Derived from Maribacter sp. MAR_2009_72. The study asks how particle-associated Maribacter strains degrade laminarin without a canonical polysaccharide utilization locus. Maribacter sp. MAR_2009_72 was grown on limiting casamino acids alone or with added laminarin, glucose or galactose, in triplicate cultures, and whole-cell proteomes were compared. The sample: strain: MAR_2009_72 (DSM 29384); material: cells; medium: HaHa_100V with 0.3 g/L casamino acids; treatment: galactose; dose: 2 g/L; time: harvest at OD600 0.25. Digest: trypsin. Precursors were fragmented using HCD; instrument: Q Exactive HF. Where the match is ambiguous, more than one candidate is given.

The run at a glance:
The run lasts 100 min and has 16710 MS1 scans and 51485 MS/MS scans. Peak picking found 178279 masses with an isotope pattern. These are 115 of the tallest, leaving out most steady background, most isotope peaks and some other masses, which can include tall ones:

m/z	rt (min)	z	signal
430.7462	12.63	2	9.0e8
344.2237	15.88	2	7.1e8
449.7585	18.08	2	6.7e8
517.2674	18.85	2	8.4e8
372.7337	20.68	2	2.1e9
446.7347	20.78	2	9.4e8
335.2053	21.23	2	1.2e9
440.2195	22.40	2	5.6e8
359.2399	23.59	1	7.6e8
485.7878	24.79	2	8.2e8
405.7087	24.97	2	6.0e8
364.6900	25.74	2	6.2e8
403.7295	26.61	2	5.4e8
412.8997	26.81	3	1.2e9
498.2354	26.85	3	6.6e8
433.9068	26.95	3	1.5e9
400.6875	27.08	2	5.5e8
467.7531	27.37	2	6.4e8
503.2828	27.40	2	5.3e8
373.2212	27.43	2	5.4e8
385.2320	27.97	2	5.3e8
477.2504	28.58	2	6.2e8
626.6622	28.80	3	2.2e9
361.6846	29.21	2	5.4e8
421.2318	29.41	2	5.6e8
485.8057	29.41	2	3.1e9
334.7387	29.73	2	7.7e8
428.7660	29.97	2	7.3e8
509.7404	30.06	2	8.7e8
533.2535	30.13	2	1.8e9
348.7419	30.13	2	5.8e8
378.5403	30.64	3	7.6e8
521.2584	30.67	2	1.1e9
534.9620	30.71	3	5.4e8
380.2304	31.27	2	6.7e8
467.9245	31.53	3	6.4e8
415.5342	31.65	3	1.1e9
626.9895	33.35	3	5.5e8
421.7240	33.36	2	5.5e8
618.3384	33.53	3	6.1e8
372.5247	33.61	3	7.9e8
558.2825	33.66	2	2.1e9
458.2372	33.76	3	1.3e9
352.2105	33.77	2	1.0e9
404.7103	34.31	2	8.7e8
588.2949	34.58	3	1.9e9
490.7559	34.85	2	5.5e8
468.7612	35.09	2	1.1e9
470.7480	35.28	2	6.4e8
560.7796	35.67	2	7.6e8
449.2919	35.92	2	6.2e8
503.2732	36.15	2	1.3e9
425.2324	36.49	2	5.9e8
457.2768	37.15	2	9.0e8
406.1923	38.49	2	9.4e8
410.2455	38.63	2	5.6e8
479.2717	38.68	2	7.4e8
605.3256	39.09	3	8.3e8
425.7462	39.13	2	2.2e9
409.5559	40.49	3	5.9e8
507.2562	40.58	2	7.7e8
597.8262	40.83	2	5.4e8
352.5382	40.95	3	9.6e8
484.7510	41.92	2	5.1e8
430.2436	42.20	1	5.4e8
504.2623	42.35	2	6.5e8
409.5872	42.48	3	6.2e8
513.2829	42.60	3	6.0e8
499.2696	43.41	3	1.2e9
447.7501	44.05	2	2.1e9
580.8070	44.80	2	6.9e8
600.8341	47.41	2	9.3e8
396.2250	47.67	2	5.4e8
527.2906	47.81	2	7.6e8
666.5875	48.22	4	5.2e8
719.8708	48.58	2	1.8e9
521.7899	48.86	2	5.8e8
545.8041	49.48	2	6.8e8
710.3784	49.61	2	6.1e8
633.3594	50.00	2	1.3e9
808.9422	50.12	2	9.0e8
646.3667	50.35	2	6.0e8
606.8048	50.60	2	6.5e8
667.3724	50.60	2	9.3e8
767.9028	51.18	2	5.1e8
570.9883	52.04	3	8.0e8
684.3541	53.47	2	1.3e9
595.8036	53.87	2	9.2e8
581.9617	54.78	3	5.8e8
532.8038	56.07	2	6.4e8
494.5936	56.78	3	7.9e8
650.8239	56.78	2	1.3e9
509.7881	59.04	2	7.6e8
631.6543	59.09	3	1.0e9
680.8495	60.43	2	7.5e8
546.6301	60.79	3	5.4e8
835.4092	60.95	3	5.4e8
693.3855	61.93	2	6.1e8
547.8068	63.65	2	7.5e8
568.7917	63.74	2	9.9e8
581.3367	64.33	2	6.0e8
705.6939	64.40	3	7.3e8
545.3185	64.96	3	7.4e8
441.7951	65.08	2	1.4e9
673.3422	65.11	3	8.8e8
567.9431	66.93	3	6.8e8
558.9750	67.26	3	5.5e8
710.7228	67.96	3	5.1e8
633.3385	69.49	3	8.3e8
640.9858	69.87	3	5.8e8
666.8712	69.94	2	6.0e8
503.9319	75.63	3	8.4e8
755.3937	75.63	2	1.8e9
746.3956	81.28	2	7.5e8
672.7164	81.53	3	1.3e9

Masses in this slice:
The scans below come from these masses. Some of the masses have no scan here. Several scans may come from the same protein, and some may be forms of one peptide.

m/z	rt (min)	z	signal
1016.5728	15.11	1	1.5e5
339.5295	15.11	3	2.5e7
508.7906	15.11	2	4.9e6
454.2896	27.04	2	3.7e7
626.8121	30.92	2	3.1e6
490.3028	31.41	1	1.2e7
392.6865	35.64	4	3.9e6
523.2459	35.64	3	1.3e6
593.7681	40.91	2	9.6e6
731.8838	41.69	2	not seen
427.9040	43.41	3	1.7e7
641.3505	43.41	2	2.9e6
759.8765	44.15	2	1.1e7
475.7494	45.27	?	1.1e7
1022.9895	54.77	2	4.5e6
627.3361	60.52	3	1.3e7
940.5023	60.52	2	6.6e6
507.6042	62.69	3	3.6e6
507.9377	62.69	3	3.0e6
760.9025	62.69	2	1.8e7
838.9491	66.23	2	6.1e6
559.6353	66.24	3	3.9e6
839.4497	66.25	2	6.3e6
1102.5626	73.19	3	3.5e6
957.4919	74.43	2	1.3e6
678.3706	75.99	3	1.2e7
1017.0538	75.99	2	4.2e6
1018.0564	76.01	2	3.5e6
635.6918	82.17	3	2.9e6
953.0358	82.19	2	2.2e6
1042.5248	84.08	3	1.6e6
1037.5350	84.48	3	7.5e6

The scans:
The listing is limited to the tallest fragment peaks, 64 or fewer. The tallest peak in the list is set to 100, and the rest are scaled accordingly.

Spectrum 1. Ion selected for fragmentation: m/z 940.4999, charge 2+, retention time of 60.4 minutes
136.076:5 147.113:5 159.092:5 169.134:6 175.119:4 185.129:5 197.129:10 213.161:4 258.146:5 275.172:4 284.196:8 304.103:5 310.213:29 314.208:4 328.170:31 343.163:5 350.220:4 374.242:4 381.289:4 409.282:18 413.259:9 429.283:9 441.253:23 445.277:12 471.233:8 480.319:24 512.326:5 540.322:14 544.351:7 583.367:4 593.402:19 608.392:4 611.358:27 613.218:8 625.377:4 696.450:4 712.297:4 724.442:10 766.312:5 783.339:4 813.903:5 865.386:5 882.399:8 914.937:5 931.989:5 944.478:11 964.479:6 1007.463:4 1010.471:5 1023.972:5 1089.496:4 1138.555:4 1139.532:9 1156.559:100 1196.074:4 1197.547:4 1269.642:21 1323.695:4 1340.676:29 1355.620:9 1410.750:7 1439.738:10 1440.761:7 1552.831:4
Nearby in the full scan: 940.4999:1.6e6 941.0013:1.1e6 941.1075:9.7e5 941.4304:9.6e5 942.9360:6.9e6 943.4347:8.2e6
Ions assigned:
y1+	147.113
y2+	275.172
y3+	374.242
y4+	445.277
y5+	544.351
y9+	944.478
y11+	1156.559
y12+	1269.642
y13+	1340.676
y14+	1439.738
y15+	1552.831
b3+	328.170
b4+	441.253
b5+	540.322
b6+	611.358
b7+	724.442
y2-NH3+	258.146
y11-H2O+	1138.555
y11-NH3+	1139.532
a4+	413.259
a5+	512.326
a6+	583.367
a7+	696.450
p-NH3++	931.989
internal PV-CO	169.134
internal AL	185.129
internal PV	197.129
internal VL	213.161
internal LVA	284.196
internal PVL	310.213
internal PVLV	409.282
internal PVLVA	480.319
internal PVLVAL	593.402
internal PDGNND	613.218
Best hit: MPVLVALPDGNNDVAVQK
P(correct): 0.99

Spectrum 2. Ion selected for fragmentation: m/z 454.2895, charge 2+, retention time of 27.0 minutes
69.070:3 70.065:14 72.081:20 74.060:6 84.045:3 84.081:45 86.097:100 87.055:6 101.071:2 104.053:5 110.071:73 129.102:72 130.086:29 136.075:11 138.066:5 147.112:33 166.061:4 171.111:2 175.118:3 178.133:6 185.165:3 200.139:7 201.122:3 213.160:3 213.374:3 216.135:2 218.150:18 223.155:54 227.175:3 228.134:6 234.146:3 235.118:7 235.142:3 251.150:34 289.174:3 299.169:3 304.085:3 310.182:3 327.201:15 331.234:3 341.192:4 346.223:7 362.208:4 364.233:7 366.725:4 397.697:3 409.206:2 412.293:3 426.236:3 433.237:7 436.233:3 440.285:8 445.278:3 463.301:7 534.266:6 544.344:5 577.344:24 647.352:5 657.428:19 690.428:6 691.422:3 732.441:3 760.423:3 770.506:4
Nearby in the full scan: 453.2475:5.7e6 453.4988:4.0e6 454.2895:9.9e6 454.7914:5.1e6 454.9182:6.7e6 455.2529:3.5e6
Ions assigned:
y1+	147.112
y2+	218.150
y3+	331.234
y4+	445.278
y5+	544.344
y6+	657.428
y7+	770.506
b2+	251.150
b3+	364.233
b4+	463.301
b5+	577.344
b5++	289.174
b6+	690.428
y1-H2O+	129.102
y1-NH3+	130.086
y2-H2O+	200.139
y2-NH3+	201.122
b3-H2O+	346.223
a2+	223.155
internal LV-CO	185.165
internal LV	213.160
internal IL	227.175
internal NI	228.134
internal NIA	299.169
internal LVN	327.201
internal ILVN	440.285
imm(V)	72.081
imm(K-NH3)	84.081
imm(L/I)	86.097
imm(N)	87.055
imm(H)	110.071
Best hit: HILVNIAK
P(correct): 0.99

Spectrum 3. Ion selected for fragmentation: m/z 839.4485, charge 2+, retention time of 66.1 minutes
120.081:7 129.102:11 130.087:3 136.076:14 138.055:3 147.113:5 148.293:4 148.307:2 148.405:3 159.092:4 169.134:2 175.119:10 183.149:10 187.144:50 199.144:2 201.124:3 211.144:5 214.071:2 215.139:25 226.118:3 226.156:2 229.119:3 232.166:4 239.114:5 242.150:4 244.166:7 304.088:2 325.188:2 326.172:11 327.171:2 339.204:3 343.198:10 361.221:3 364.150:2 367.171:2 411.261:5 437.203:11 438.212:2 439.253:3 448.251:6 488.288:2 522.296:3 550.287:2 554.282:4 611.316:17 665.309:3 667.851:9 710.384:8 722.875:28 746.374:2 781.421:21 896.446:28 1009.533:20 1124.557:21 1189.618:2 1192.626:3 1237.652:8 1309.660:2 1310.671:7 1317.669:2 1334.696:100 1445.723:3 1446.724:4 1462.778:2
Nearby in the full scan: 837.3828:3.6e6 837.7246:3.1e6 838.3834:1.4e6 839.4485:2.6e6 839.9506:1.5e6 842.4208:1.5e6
Ions assigned:
y1+	175.119
y3+	361.221
y4+	448.251
y5+	611.316
y6+	710.384
y7+	781.421
y8+	896.446
y9+	1009.533
y10+	1124.557
y11+	1237.652
y12+	1334.696
y12++	667.851
b2+	215.139
b3+	343.198
y12-NH3+	1317.669
y13-NH3+	1445.723
y13-H2O++	722.875
b3-H2O+	325.188
b3-NH3+	326.172
a2+	187.144
internal PL-CO	183.149
internal LD-CO	201.124
internal PL	211.144
internal QP	226.118
internal LD	229.119
internal LQ	242.150
internal LQP	339.204
internal VYSS	437.203
internal PLDI	439.253
internal PLDID	554.282
imm(Y)	136.076
y13-NH3+ isotope	1446.724
Best hit: TLQPLDIDAVYSSVR via the M+1 peak
P(correct): 0.99

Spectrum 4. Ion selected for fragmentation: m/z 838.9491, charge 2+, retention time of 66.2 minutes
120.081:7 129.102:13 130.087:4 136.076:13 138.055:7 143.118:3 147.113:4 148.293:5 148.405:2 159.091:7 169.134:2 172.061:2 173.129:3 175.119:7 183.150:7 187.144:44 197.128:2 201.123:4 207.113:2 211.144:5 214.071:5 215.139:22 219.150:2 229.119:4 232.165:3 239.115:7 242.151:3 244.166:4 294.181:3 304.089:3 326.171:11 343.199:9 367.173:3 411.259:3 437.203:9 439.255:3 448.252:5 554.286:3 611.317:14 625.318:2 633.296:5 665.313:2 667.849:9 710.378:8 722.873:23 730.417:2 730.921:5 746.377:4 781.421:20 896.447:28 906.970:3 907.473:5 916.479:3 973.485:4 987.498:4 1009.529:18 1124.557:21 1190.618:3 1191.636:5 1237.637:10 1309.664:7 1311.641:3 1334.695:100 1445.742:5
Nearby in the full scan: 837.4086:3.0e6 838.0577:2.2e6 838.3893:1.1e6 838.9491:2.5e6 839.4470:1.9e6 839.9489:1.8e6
Ions assigned:
y1+	175.119
y4+	448.252
y5+	611.317
y6+	710.378
y7+	781.421
y8+	896.447
y9+	1009.529
y10+	1124.557
y11+	1237.637
y12+	1334.695
y12++	667.849
b2+	215.139
b3+	343.199
y13-NH3+	1445.742
y13-H2O++	722.873
b2-H2O+	197.128
b3-NH3+	326.171
a2+	187.144
internal PL-CO	183.150
internal LD-CO	201.123
internal PL	211.144
internal LD	229.119
internal LQ	242.151
internal VYSS	437.203
internal PLDI	439.255
internal PLDID	554.286
internal PLDIDA	625.318
imm(Y)	136.076
Best hit: TLQPLDIDAVYSSVR
P(correct): 0.99

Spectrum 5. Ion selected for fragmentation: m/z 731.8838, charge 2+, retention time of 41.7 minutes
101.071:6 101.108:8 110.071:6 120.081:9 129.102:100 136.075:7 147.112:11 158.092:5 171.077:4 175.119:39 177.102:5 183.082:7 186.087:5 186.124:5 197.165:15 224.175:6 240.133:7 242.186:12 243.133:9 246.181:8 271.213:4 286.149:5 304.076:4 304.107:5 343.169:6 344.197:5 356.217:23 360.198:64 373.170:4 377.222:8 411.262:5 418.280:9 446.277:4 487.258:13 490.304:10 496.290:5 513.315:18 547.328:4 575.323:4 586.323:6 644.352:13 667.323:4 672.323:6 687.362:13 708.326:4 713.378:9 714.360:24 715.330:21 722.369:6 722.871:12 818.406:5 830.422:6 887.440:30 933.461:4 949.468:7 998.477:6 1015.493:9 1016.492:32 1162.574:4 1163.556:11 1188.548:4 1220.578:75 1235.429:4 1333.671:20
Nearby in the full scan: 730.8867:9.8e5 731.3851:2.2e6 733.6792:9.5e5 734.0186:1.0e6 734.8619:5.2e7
Ions assigned: -
Best hit: no reliable match
Seems to contain ions of: KIGFEGGQMPLQR, charge 2, m/z 730.89; its peaks: y1+ 175.119, b2+ 242.186, b4+ 446.277, y4+ 513.315, b5+ 575.323, y5+ 644.352, y9+ 1015.493, y10+ 1162.574

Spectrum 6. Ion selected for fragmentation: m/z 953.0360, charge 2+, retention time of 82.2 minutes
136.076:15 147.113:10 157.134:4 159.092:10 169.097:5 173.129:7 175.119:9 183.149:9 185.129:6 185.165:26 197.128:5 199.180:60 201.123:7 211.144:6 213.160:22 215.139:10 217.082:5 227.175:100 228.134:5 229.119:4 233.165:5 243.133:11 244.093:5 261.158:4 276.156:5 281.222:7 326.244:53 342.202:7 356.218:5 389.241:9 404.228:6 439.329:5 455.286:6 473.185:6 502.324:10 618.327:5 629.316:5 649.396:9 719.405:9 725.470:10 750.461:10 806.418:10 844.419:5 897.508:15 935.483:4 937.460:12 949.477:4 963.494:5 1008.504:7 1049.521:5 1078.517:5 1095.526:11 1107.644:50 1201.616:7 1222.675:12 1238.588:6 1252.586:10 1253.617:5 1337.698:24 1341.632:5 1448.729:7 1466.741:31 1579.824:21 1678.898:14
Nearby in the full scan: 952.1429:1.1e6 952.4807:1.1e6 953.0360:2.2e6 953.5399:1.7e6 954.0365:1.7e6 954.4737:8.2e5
Ions assigned:
y1+	147.113
y2+	276.156
y3+	389.241
y4+	502.324
y5+	649.396
y7+	897.508
y9+	1107.644
y10+	1222.675
y11+	1337.698
y12+	1466.741
y13+	1579.824
y14+	1678.898
b2+	227.175
b3+	326.244
b4+	439.329
y12-H2O+	1448.729
a2+	199.180
internal PI-CO	183.149
internal IV-CO	185.165
internal PI	211.144
internal IV	213.160
internal IE-CO	215.139
internal IF-CO	233.165
internal IE	243.133
internal IF	261.158
internal VIE	342.202
internal LLE	356.218
internal IVIE	455.286
internal IEDD	473.185
Best hit: IIVIEDDPIFTFLLEK
P(correct): 0.99

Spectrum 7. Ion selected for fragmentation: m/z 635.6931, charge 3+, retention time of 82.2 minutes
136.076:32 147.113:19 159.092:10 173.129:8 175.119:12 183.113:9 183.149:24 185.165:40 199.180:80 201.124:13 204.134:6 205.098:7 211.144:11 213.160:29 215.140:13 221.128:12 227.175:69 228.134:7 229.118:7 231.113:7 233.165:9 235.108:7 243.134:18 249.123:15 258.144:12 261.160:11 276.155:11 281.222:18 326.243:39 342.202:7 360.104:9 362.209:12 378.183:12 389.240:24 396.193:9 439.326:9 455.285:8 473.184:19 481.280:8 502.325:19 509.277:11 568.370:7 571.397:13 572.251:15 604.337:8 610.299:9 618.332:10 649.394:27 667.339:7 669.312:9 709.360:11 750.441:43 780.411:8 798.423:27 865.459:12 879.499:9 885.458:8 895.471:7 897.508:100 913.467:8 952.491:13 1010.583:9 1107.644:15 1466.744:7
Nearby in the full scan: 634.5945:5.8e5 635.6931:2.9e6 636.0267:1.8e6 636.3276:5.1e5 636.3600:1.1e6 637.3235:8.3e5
The same neutral mass as scan 6, at another charge and at about the same time. Shared peaks include that scan's y1+, y2+, y3+, y4+, y5+, y7+, y9+ and y12+.
Ions assigned:
y1+	147.113
y2+	276.155
y3+	389.240
y4+	502.325
y5+	649.394
y6+	750.441
y7+	897.508
y8+	1010.583
y9+	1107.644
y12+	1466.744
b2+	227.175
b3+	326.243
b4+	439.326
b5+	568.370
b7+	798.423
b8+	895.471
y2-H2O+	258.144
y7-H2O+	879.499
b7-H2O+	780.411
a2+	199.180
internal PI-CO	183.149
internal IV-CO	185.165
internal PI	211.144
internal IV	213.160
internal IE-CO	215.140
internal FT-CO	221.128
internal FT-H2O	231.113
internal IF-CO	233.165
internal IE	243.134
internal FT	249.123
internal IF	261.160
internal VIE	342.202
internal EDD	360.104
internal IFT	362.209
internal FTF-H2O	378.183
internal FTF	396.193
internal IVIE	455.285
internal IEDD	473.184
internal IFTF	509.277
Best hit: IIVIEDDPIFTFLLEK
P(correct): 0.99

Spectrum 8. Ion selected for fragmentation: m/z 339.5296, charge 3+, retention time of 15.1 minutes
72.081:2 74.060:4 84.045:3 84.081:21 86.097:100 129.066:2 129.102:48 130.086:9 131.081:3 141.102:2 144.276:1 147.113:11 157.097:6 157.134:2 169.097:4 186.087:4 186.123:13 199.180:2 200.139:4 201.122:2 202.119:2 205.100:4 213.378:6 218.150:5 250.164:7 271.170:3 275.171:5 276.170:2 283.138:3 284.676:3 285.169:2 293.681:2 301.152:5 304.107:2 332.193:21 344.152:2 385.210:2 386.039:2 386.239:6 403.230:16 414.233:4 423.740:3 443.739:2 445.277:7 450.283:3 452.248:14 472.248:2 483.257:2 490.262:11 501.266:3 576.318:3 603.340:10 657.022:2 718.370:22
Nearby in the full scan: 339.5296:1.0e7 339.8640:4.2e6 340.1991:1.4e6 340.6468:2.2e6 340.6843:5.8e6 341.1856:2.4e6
Ions assigned:
y1+	147.113
y1++	74.060
y2+	218.150
y3+	275.171
y4+	332.193
y5+	403.230
y5++	202.119
y6+	490.262
y7+	603.340
y8+	718.370
y9++	423.740
y10++	452.248
b4+	414.233
y1-H2O+	129.102
y1-NH3+	130.086
y2-H2O+	200.139
y2-NH3+	201.122
y6-H2O+	472.248
y10-NH3++	443.739
b3-H2O++	141.102
a4+	386.239
internal AG	129.066
internal AGG	186.087
internal GK	186.123
internal GKD	301.152
imm(K-NH3)	84.081
imm(L/I)	86.097
Best hit: IGKDLSAGGAK
P(correct): 0.99

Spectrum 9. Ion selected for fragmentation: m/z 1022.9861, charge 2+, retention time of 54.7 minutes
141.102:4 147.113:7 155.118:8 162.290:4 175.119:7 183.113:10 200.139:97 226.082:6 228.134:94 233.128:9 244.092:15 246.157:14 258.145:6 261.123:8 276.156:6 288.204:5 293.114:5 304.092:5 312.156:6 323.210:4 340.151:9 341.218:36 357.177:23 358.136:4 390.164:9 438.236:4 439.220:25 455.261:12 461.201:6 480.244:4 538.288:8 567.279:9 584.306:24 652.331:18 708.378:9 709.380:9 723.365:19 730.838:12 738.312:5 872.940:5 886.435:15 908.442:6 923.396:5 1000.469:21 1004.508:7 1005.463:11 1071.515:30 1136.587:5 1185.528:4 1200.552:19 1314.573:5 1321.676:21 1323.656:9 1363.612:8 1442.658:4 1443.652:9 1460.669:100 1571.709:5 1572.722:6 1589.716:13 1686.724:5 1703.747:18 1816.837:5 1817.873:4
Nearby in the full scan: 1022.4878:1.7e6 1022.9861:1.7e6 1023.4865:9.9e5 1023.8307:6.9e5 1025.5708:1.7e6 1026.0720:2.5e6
Ions assigned:
y1+	147.113
y2+	276.156
y3+	439.220
y4+	538.288
y5+	652.331
y6+	723.365
y7+	886.435
y8+	1000.469
y9+	1071.515
y10+	1200.552
y11+	1363.612
y12+	1460.669
y12++	730.838
y13+	1589.716
y14+	1703.747
y15+	1816.837
b2+	228.134
b3+	341.218
b4+	455.261
b5+	584.306
y2-H2O+	258.145
y12-H2O+	1442.658
y12-NH3+	1443.652
y13-H2O+	1571.709
y14-NH3+	1686.724
b3-H2O+	323.210
b4-NH3+	438.236
b5-NH3+	567.279
a2+	200.139
internal NE-H2O	226.082
internal PY-CO	233.128
internal NE	244.092
internal PY	261.123
internal YE	293.114
internal LNE	357.177
internal EPY	390.164
internal PYEA	461.201
internal PYEANY	738.312
y13-H2O+ isotope	1572.722
Best hit: NILNEPYEANYANVYEK via the M+1 peak
P(correct): 0.99

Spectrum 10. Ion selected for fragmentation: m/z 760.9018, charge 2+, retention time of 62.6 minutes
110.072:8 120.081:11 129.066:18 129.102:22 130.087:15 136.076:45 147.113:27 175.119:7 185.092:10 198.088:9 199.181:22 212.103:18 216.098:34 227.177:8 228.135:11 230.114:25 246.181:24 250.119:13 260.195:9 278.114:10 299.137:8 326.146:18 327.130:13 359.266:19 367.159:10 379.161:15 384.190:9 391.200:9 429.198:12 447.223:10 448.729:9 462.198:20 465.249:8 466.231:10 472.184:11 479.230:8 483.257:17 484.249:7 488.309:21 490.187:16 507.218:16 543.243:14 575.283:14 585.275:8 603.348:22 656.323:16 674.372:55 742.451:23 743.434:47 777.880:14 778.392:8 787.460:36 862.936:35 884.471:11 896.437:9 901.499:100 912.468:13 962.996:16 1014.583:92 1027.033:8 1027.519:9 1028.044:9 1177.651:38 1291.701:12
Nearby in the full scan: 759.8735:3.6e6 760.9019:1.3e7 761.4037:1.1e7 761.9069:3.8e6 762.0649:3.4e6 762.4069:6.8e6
Ions assigned:
y1+	147.113
y2+	246.181
y3+	359.266
y4+	488.309
y6+	674.372
y7+	787.460
y8+	901.499
y9+	1014.583
y10+	1177.651
y11+	1291.701
b2+	129.066
b3+	230.114
b5+	507.218
y1-H2O+	129.102
y1-NH3+	130.087
y8-NH3+	884.471
b3-H2O+	212.103
b4-H2O+	326.146
b4-NH3+	327.130
internal TN-H2O	198.088
internal TN	216.098
internal LN	228.135
internal NY-CO	250.119
internal NY	278.114
internal TNY	379.161
internal NYL	391.200
internal LADE	429.198
imm(Y)	136.076
Best hit: GATNYLNLADEIVK
P(correct): 0.99

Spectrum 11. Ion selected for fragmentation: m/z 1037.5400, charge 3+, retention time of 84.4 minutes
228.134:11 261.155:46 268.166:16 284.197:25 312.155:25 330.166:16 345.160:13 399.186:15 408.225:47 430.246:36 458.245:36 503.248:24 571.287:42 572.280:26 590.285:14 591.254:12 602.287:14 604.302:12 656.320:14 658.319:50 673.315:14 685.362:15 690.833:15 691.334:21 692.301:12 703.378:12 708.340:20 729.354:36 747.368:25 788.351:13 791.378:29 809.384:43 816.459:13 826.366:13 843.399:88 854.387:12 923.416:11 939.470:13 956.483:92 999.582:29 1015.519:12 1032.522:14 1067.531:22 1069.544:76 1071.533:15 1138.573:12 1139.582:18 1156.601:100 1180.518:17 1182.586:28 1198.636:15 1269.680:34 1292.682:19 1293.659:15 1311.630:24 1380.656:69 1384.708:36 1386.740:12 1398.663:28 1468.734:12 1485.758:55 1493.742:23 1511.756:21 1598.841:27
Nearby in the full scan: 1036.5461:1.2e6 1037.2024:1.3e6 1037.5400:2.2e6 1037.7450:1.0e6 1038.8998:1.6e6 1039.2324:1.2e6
Ions assigned:
y2+	261.155
y3+	408.225
y4+	571.287
y5+	658.319
y6+	729.354
y7+	843.399
y8+	956.483
y10+	1156.601
y11+	1269.680
y12+	1384.708
y13+	1485.758
y14+	1598.841
b5+	458.245
b7+	708.340
b8+	809.384
b11+	1182.586
b12+	1311.630
b13+	1398.663
b14+	1511.756
y7-NH3+	826.366
y10-NH3+	1139.582
y13-NH3+	1468.734
b8-H2O+	791.378
b13-H2O+	1380.656
b14-H2O+	1493.742
a5+	430.246
internal LN	228.134
internal LES-H2O	312.155
internal LES	330.166
internal PYLE	503.248
internal PYLES	590.285
Best hit: MGIGVSYTPYLESIITDISLLNASYFNK via the M+1 peak
P(correct): 0.98

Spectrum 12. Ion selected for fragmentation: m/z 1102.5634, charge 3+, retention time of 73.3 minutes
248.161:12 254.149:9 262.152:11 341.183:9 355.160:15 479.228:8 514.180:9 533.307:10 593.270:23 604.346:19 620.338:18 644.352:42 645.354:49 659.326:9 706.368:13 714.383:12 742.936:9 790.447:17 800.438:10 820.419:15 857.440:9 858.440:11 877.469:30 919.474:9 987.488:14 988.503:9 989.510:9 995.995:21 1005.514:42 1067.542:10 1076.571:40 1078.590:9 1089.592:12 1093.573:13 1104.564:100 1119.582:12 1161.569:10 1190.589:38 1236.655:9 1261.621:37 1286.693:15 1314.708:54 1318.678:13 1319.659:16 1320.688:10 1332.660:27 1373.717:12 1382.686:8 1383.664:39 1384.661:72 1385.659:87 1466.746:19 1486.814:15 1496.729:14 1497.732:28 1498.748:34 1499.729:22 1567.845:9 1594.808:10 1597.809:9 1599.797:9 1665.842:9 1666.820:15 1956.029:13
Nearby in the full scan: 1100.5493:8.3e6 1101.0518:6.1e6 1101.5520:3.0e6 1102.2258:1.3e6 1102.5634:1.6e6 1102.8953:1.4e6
Ions assigned:
y4+	479.228
y6+	593.270
y7+	706.368
y9+	919.474
y12+	1190.589
y13+	1261.621
y14+	1332.660
y21++	995.995
y29++	1466.746
b6+	714.383
b8+	1005.514
b9+	1104.564
b11+	1314.708
b14+	1567.845
y10-H2O+	988.503
b8-H2O+	987.488
a9+	1076.571
internal PGV	254.149
y10-H2O+ isotope	989.510
Best hit: DTRDLLYQVPLPGVAGNYAASPSVNIGGMSNK via the M+1 peak
P(correct): 0.90

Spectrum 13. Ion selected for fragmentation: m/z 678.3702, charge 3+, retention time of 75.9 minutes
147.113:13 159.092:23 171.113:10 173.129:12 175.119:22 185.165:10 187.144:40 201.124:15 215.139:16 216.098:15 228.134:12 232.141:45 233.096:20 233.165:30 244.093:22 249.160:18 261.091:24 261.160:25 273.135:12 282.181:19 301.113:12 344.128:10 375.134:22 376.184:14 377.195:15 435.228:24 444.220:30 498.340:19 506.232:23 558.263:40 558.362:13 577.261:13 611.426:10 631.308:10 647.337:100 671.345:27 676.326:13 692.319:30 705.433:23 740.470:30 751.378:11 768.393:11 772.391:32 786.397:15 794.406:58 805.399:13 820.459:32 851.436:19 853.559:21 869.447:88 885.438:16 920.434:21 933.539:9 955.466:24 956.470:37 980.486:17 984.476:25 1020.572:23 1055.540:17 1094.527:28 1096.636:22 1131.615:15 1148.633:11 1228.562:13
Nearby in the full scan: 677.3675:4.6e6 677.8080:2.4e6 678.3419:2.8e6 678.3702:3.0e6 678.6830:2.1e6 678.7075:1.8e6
Ions assigned:
y1+	147.113
y3++	187.144
y5+	558.362
y6+	705.433
y7+	820.459
y8+	933.539
y9+	1020.572
y10+	1148.633
b2+	215.139
b7+	786.397
y10-NH3+	1131.615
b7-H2O+	768.393
Best hit: TLNTLNEVQSLDFGQLLK
P(correct): 0.99
Another precursor seems to contribute: YLDNAVIFIDPTINPDGR, charge 3, m/z 678.35; its peaks: y1+ 175.119, y2+ 232.141, y4+ 444.220, y5+ 558.263, b5+ 577.261, y6+ 671.345, b6+ 676.326, y7+ 772.391, y8+ 869.447, y9+ 984.476

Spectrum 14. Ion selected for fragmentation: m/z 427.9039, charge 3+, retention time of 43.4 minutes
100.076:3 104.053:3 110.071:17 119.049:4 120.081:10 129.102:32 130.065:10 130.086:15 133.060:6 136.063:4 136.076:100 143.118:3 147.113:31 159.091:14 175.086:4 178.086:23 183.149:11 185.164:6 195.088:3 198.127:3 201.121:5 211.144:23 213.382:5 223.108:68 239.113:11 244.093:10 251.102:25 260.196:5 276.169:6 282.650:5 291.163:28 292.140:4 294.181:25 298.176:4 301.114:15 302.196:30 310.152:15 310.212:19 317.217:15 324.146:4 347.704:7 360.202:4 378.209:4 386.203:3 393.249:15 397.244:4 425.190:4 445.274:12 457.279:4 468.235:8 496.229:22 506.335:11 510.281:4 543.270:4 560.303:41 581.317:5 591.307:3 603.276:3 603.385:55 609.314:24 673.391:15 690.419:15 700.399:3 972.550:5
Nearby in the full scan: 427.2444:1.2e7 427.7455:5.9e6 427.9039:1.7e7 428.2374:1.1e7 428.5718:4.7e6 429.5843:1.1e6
Ions assigned:
y1+	147.113
y2+	260.196
y3+	317.217
y4+	445.274
y5+	560.303
y6+	673.391
y8+	972.550
b3+	310.152
b4+	496.229
b5+	609.314
y1-H2O+	129.102
y1-NH3+	130.086
b3-H2O+	292.140
b5-H2O+	591.307
a4+	468.235
a5+	581.317
internal DQG	301.114
internal THW	425.190
imm(H)	110.071
imm(W)	159.091
Best hit: ATHWLIDQGIK
P(correct): 0.99
Another precursor seems to contribute: YSPLVFK, charge 2, m/z 427.24; its peaks: b2+ 251.102, y2+ 294.181, y3+ 393.249, y4+ 506.335, y5+ 603.385, y6+ 690.419

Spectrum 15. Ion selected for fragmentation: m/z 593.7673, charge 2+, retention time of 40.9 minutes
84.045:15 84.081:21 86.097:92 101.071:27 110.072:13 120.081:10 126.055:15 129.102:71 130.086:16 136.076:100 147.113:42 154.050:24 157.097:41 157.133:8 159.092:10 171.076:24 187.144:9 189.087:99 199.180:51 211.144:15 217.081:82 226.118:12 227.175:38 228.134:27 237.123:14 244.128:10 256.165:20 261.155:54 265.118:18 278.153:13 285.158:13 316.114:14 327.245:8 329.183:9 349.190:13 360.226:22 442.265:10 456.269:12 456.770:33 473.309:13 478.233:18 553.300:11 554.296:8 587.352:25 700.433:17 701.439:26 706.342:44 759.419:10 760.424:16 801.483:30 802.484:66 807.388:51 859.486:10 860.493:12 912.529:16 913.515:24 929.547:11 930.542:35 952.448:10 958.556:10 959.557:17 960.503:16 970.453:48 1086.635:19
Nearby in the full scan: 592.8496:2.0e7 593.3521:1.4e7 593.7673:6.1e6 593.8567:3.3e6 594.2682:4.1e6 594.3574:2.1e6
Ions assigned:
y1+	147.113
y2+	278.153
y3+	349.190
y4+	478.233
y6+	706.342
y7+	807.388
y8+	970.453
b2+	217.081
y1-H2O+	129.102
y1-NH3+	130.086
y8-H2O+	952.448
a2+	189.087
internal DEA	316.114
imm(E-H2O)	84.045
imm(K-NH3)	84.081
imm(L/I)	86.097
imm(Y)	136.076
Best hit: SEYTLDEAMK
P(correct): 0.99
Another precursor seems to contribute: VGVQTINLVNK, charge 2, m/z 592.85; its peaks: b2+ 157.097, b3+ 256.165, y2+ 261.155, y3+ 360.226, y4+ 473.309, y5+ 587.352, y6+ 700.433, y7+ 801.483

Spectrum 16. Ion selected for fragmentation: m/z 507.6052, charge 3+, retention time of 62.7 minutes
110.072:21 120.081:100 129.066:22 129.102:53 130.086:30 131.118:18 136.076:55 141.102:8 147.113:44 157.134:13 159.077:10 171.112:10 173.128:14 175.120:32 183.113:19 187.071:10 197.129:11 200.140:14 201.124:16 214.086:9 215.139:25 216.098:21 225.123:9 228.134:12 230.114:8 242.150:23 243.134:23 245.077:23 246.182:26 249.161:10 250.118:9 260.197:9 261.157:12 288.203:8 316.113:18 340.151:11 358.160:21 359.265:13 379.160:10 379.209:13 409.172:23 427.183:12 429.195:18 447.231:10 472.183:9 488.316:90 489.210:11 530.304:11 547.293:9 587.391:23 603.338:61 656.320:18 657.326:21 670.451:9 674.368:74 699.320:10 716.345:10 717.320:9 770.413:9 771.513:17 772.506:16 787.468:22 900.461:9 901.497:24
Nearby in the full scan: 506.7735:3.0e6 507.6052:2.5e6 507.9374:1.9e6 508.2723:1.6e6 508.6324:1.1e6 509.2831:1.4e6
The same neutral mass as scan 10, at another charge and at about the same time. Recurring here: scan 10's b3+, y1+, y2+, y3+, y4+, y6+, y7+ and y8+.
Ions assigned:
y1+	147.113
y2+	246.182
y3+	359.265
y4+	488.316
y5+	603.338
y6+	674.368
y7+	787.468
y8+	901.497
b2+	129.066
b3+	230.114
y1-H2O+	129.102
y1-NH3+	130.086
b5-H2O+	489.210
b7-H2O+	716.345
b7-NH3+	717.320
b9-H2O+	900.461
internal ADE	316.113
internal DEI-H2O	340.151
internal DEI	358.160
internal TNY	379.160
internal LADE	429.195
imm(Y)	136.076
Best hit: GATNYLNLADEIVK
P(correct): 0.99

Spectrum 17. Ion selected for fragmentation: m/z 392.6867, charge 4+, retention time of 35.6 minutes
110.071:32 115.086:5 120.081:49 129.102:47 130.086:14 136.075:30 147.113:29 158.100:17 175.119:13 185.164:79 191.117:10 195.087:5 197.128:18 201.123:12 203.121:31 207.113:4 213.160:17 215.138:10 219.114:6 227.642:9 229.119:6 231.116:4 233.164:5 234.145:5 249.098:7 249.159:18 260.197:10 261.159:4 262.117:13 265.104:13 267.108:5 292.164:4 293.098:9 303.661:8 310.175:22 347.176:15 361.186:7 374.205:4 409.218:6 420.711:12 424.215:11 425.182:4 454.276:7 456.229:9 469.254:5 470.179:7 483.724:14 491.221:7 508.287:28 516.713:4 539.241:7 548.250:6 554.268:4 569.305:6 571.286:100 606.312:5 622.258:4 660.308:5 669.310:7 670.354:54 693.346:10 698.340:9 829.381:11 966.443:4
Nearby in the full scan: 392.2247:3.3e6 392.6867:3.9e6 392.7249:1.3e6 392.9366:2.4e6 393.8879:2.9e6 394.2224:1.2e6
Ions assigned:
y1+	147.113
y2+	260.197
y4+	454.276
y4++	227.642
y5+	569.305
y6+	698.340
y7+	829.381
y8+	966.443
y8++	483.724
y9++	548.250
y11++	669.310
b2+	231.116
y1-H2O+	129.102
y1-NH3+	130.086
y9-H2O++	539.241
y11-H2O++	660.308
a2+	203.121
imm(H)	110.071
Best hit: MVEIEHMEDGHIK
P(correct): 0.99

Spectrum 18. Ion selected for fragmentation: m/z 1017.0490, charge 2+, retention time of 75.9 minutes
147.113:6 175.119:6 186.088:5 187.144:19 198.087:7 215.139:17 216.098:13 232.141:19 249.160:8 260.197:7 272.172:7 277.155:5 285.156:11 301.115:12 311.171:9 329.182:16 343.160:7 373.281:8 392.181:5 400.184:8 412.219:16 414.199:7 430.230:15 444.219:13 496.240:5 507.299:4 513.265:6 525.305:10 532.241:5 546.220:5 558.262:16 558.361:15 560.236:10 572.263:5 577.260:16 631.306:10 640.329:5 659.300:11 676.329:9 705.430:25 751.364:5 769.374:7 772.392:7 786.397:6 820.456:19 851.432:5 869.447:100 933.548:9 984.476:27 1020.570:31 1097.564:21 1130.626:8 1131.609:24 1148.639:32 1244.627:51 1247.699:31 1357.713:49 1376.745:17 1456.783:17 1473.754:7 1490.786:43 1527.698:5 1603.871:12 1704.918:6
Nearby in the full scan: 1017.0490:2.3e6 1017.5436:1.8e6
Same neutral mass as scan 13, at another charge and at about the same time. Recurring here: scan 13's b7+, y1+, y5+, y6+, y7+, y8+, y9+ and y10+.
Ions assigned:
y1+	147.113
y2+	260.197
y3+	373.281
y5+	558.361
y6+	705.430
y7+	820.456
y8+	933.548
y9+	1020.570
y10+	1148.639
y11+	1247.699
y12+	1376.745
y13+	1490.786
y14+	1603.871
y15+	1704.918
b2+	215.139
b3+	329.182
b4+	430.230
b7+	786.397
y10-H2O+	1130.626
y10-NH3+	1131.609
y13-NH3+	1473.754
b3-H2O+	311.171
b4-H2O+	412.219
b5-H2O+	525.305
b6-NH3+	640.329
b7-NH3+	769.374
a2+	187.144
internal GQ	186.088
internal NT-H2O	198.087
internal NT	216.098
internal NEV	343.160
Best hit: TLNTLNEVQSLDFGQLLK
P(correct): 0.99

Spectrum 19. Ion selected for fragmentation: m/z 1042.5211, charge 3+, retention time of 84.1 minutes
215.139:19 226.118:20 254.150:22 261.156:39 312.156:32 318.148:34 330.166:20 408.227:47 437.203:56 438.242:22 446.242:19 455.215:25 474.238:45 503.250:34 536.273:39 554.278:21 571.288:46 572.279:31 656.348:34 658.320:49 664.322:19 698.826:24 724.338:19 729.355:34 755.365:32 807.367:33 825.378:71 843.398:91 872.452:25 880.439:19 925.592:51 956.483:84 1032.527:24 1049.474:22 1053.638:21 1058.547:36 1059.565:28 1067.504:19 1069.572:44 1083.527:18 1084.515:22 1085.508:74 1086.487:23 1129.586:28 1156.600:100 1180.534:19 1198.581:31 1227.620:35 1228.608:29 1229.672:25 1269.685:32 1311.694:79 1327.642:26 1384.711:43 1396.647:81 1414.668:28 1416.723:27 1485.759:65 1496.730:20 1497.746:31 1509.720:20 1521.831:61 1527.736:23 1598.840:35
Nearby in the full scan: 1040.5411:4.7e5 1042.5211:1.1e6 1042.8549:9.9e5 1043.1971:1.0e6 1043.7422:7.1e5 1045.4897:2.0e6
Ions assigned:
y2+	261.156
y3+	408.227
y4+	571.288
y5+	658.320
y6+	729.355
y7+	843.398
y8+	956.483
y9+	1069.572
y10+	1156.600
y11+	1269.685
y12+	1384.711
y13+	1485.759
y14+	1598.840
b3+	318.148
b5+	474.238
b7+	724.338
b8+	825.378
b10+	1085.508
b11+	1198.581
b13+	1414.668
b14+	1527.736
b3-CH4SO+	254.150
b8-H2O+	807.367
b13-H2O+	1396.647
b14-H2O+	1509.720
a5+	446.242
internal IT	215.139
internal LES-H2O	312.156
internal LES	330.166
internal PYLE	503.250
Best hit: M(ox)GIGVSYTPYLESIITDISLLNASYFNK
P(correct): 0.85
Other candidates: M(ox)GIGVSYTPYLESIITDISLLNASFYNK (0.05)
The evidence is split between these peptides.

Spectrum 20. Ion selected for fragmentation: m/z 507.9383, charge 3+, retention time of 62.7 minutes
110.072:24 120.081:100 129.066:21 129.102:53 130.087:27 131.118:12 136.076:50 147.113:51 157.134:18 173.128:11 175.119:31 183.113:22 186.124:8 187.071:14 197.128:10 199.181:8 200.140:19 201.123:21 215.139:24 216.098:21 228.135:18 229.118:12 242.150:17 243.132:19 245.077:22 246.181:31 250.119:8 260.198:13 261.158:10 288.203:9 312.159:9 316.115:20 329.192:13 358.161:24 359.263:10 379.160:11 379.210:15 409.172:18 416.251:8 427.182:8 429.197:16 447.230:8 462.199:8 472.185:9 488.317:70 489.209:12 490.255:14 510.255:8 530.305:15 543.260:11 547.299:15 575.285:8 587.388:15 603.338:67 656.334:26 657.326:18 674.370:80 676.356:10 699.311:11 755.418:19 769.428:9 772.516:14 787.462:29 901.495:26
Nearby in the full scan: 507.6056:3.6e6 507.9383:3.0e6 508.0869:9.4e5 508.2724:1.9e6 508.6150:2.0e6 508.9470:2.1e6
Ions assigned:
y1+	147.113
y2+	246.181
y3+	359.263
y4+	488.317
y5+	603.338
y6+	674.370
y7+	787.462
y8+	901.495
b2+	129.066
y1-H2O+	129.102
y1-NH3+	130.087
b5-H2O+	489.209
internal ADE	316.115
internal DEI	358.161
internal TNY	379.160
internal LADE	429.197
imm(Y)	136.076
Best hit: GATNYLNLADEIVK via the M+1 peak
P(correct): 0.99

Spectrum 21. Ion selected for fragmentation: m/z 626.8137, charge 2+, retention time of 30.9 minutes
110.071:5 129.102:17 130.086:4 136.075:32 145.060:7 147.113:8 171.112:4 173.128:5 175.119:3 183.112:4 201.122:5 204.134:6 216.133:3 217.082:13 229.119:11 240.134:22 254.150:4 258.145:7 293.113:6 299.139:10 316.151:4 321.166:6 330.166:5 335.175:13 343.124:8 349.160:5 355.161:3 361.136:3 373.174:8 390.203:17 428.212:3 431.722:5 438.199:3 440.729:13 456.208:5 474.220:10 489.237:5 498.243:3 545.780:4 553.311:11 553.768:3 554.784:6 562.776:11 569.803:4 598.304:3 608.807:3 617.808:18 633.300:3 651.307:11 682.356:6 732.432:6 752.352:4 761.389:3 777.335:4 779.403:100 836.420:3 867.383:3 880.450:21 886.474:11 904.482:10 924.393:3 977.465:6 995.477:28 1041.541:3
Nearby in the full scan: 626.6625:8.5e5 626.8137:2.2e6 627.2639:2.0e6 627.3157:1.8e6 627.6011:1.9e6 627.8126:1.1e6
Ions assigned:
y1+	147.113
y4+	553.311
y5+	682.356
y6+	779.403
y6++	390.203
y7+	880.450
y7++	440.729
y8+	995.477
y8++	498.243
y9++	554.784
y10++	598.304
b2+	145.060
b3+	258.145
b4+	373.174
b5+	474.220
y1-H2O+	129.102
y1-NH3+	130.086
y6-H2O+	761.389
y7-H2O++	431.722
y8-H2O+	977.465
y8-H2O++	489.237
y9-H2O++	545.780
b3-H2O+	240.134
b4-H2O+	355.161
b5-H2O+	456.208
p-H2O++	617.808
internal SI-CO	173.128
internal SI-H2O	183.112
internal SI	201.122
internal DT	217.082
internal ID	229.119
internal EY	293.113
internal SID	316.151
internal IDT	330.166
internal PEYSR	633.300
imm(Y)	136.075
Best hit: GSIDTPEYSRK
P(correct): 0.99

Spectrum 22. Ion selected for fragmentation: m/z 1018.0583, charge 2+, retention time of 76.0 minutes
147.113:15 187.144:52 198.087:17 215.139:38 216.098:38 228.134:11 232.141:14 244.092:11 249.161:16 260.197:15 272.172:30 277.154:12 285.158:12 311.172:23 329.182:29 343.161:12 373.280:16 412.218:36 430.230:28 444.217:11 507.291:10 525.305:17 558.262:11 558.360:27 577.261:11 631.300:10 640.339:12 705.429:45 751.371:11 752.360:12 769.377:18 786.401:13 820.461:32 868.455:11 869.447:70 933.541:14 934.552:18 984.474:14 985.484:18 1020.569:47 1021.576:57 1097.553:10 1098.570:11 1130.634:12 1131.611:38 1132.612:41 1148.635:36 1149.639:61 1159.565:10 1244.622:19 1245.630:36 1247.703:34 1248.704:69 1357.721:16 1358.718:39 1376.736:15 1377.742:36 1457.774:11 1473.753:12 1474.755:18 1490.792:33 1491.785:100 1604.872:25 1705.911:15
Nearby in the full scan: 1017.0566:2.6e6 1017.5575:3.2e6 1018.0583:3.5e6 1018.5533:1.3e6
Ions assigned:
y1+	147.113
y2+	260.197
y3+	373.280
y5+	558.360
y6+	705.429
y7+	820.461
y8+	933.541
y9+	1020.569
y10+	1148.635
y11+	1247.703
y12+	1376.736
y13+	1490.792
b2+	215.139
b3+	329.182
b4+	430.230
b7+	786.401
y10-NH3+	1131.611
y13-NH3+	1473.753
b3-H2O+	311.172
b4-H2O+	412.218
b5-H2O+	525.305
b7-NH3+	769.377
a2+	187.144
internal NT-H2O	198.087
internal NT	216.098
internal LN	228.134
internal NE	244.092
internal NEV	343.161
y8+ isotope	934.552
y9+ isotope	1021.576
y10-NH3+ isotope	1132.612
y10+ isotope	1149.639
y11+ isotope	1248.704
y12+ isotope	1377.742
y13-NH3+ isotope	1474.755
y13+ isotope	1491.785
Best hit: TLNTLNEVQSLDFGQLLK via the M+2 peak
P(correct): 0.98

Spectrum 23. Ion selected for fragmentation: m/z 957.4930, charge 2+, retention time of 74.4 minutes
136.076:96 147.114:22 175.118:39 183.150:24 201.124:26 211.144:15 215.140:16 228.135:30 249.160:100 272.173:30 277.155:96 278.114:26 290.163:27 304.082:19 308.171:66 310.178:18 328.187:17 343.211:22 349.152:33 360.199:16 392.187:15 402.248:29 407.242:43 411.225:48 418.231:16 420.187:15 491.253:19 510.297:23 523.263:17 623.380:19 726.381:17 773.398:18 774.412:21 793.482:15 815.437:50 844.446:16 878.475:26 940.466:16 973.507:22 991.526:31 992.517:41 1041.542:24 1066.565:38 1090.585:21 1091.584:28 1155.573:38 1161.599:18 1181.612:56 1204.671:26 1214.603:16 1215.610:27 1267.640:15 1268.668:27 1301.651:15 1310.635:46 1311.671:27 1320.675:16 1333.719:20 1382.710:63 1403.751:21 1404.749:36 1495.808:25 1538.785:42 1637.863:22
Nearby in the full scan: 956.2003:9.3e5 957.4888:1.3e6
Ions assigned:
y1+	147.114
y2+	310.178
y3+	411.225
y4+	510.297
y5+	623.380
y7+	793.482
y10+	1066.565
y11+	1181.612
y12+	1310.635
y14+	1538.785
y15+	1637.863
b2+	277.155
b4+	491.253
y9-NH3+	992.517
a2+	249.160
internal LVD	328.187
imm(Y)	136.076
Best hit: YLVDLEDGSEGLLVTYK
P(correct): 0.99
Another precursor seems to contribute: YNAAINLNYTLFDGLGR, charge 2, m/z 957.99; its peaks: y1+ 175.118, b2+ 278.114, b3+ 349.152, y4+ 402.248, b4+ 420.187, y8+ 878.475, y9+ 1041.542, y11+ 1268.668, y12+ 1382.710, y13+ 1495.808

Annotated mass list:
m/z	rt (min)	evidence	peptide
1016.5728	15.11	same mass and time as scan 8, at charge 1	IGKDLSAGGAK
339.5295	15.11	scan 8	IGKDLSAGGAK
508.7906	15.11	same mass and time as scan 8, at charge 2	IGKDLSAGGAK
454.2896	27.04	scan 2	HILVNIAK
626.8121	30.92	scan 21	GSIDTPEYSRK
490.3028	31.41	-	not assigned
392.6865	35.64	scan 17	MVEIEHMEDGHIK
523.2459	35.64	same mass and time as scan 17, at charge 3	MVEIEHMEDGHIK
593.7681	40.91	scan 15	SEYTLDEAMK
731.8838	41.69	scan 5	not assigned
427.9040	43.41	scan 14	ATHWLIDQGIK
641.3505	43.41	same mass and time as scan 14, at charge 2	ATHWLIDQGIK
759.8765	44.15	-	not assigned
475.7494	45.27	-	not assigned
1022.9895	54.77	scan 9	NILNEPYEANYANVYEK via the M+1 peak
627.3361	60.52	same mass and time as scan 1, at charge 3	MPVLVALPDGNNDVAVQK
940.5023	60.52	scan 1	MPVLVALPDGNNDVAVQK
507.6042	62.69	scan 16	GATNYLNLADEIVK
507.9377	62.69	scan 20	GATNYLNLADEIVK via the M+1 peak
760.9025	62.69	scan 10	GATNYLNLADEIVK
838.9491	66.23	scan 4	TLQPLDIDAVYSSVR
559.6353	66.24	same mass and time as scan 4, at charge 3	TLQPLDIDAVYSSVR
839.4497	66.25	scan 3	TLQPLDIDAVYSSVR via the M+1 peak
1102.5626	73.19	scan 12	DTRDLLYQVPLPGVAGNYAASPSVNIGGMSNK via the M+1 peak
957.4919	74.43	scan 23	YLVDLEDGSEGLLVTYK
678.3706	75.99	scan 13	TLNTLNEVQSLDFGQLLK
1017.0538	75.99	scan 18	TLNTLNEVQSLDFGQLLK
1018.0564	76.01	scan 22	TLNTLNEVQSLDFGQLLK via the M+2 peak
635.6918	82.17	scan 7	IIVIEDDPIFTFLLEK
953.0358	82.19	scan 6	IIVIEDDPIFTFLLEK
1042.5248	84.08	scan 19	M(ox)GIGVSYTPYLESIITDISLLNASYFNK
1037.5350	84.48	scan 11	MGIGVSYTPYLESIITDISLLNASYFNK via the M+1 peak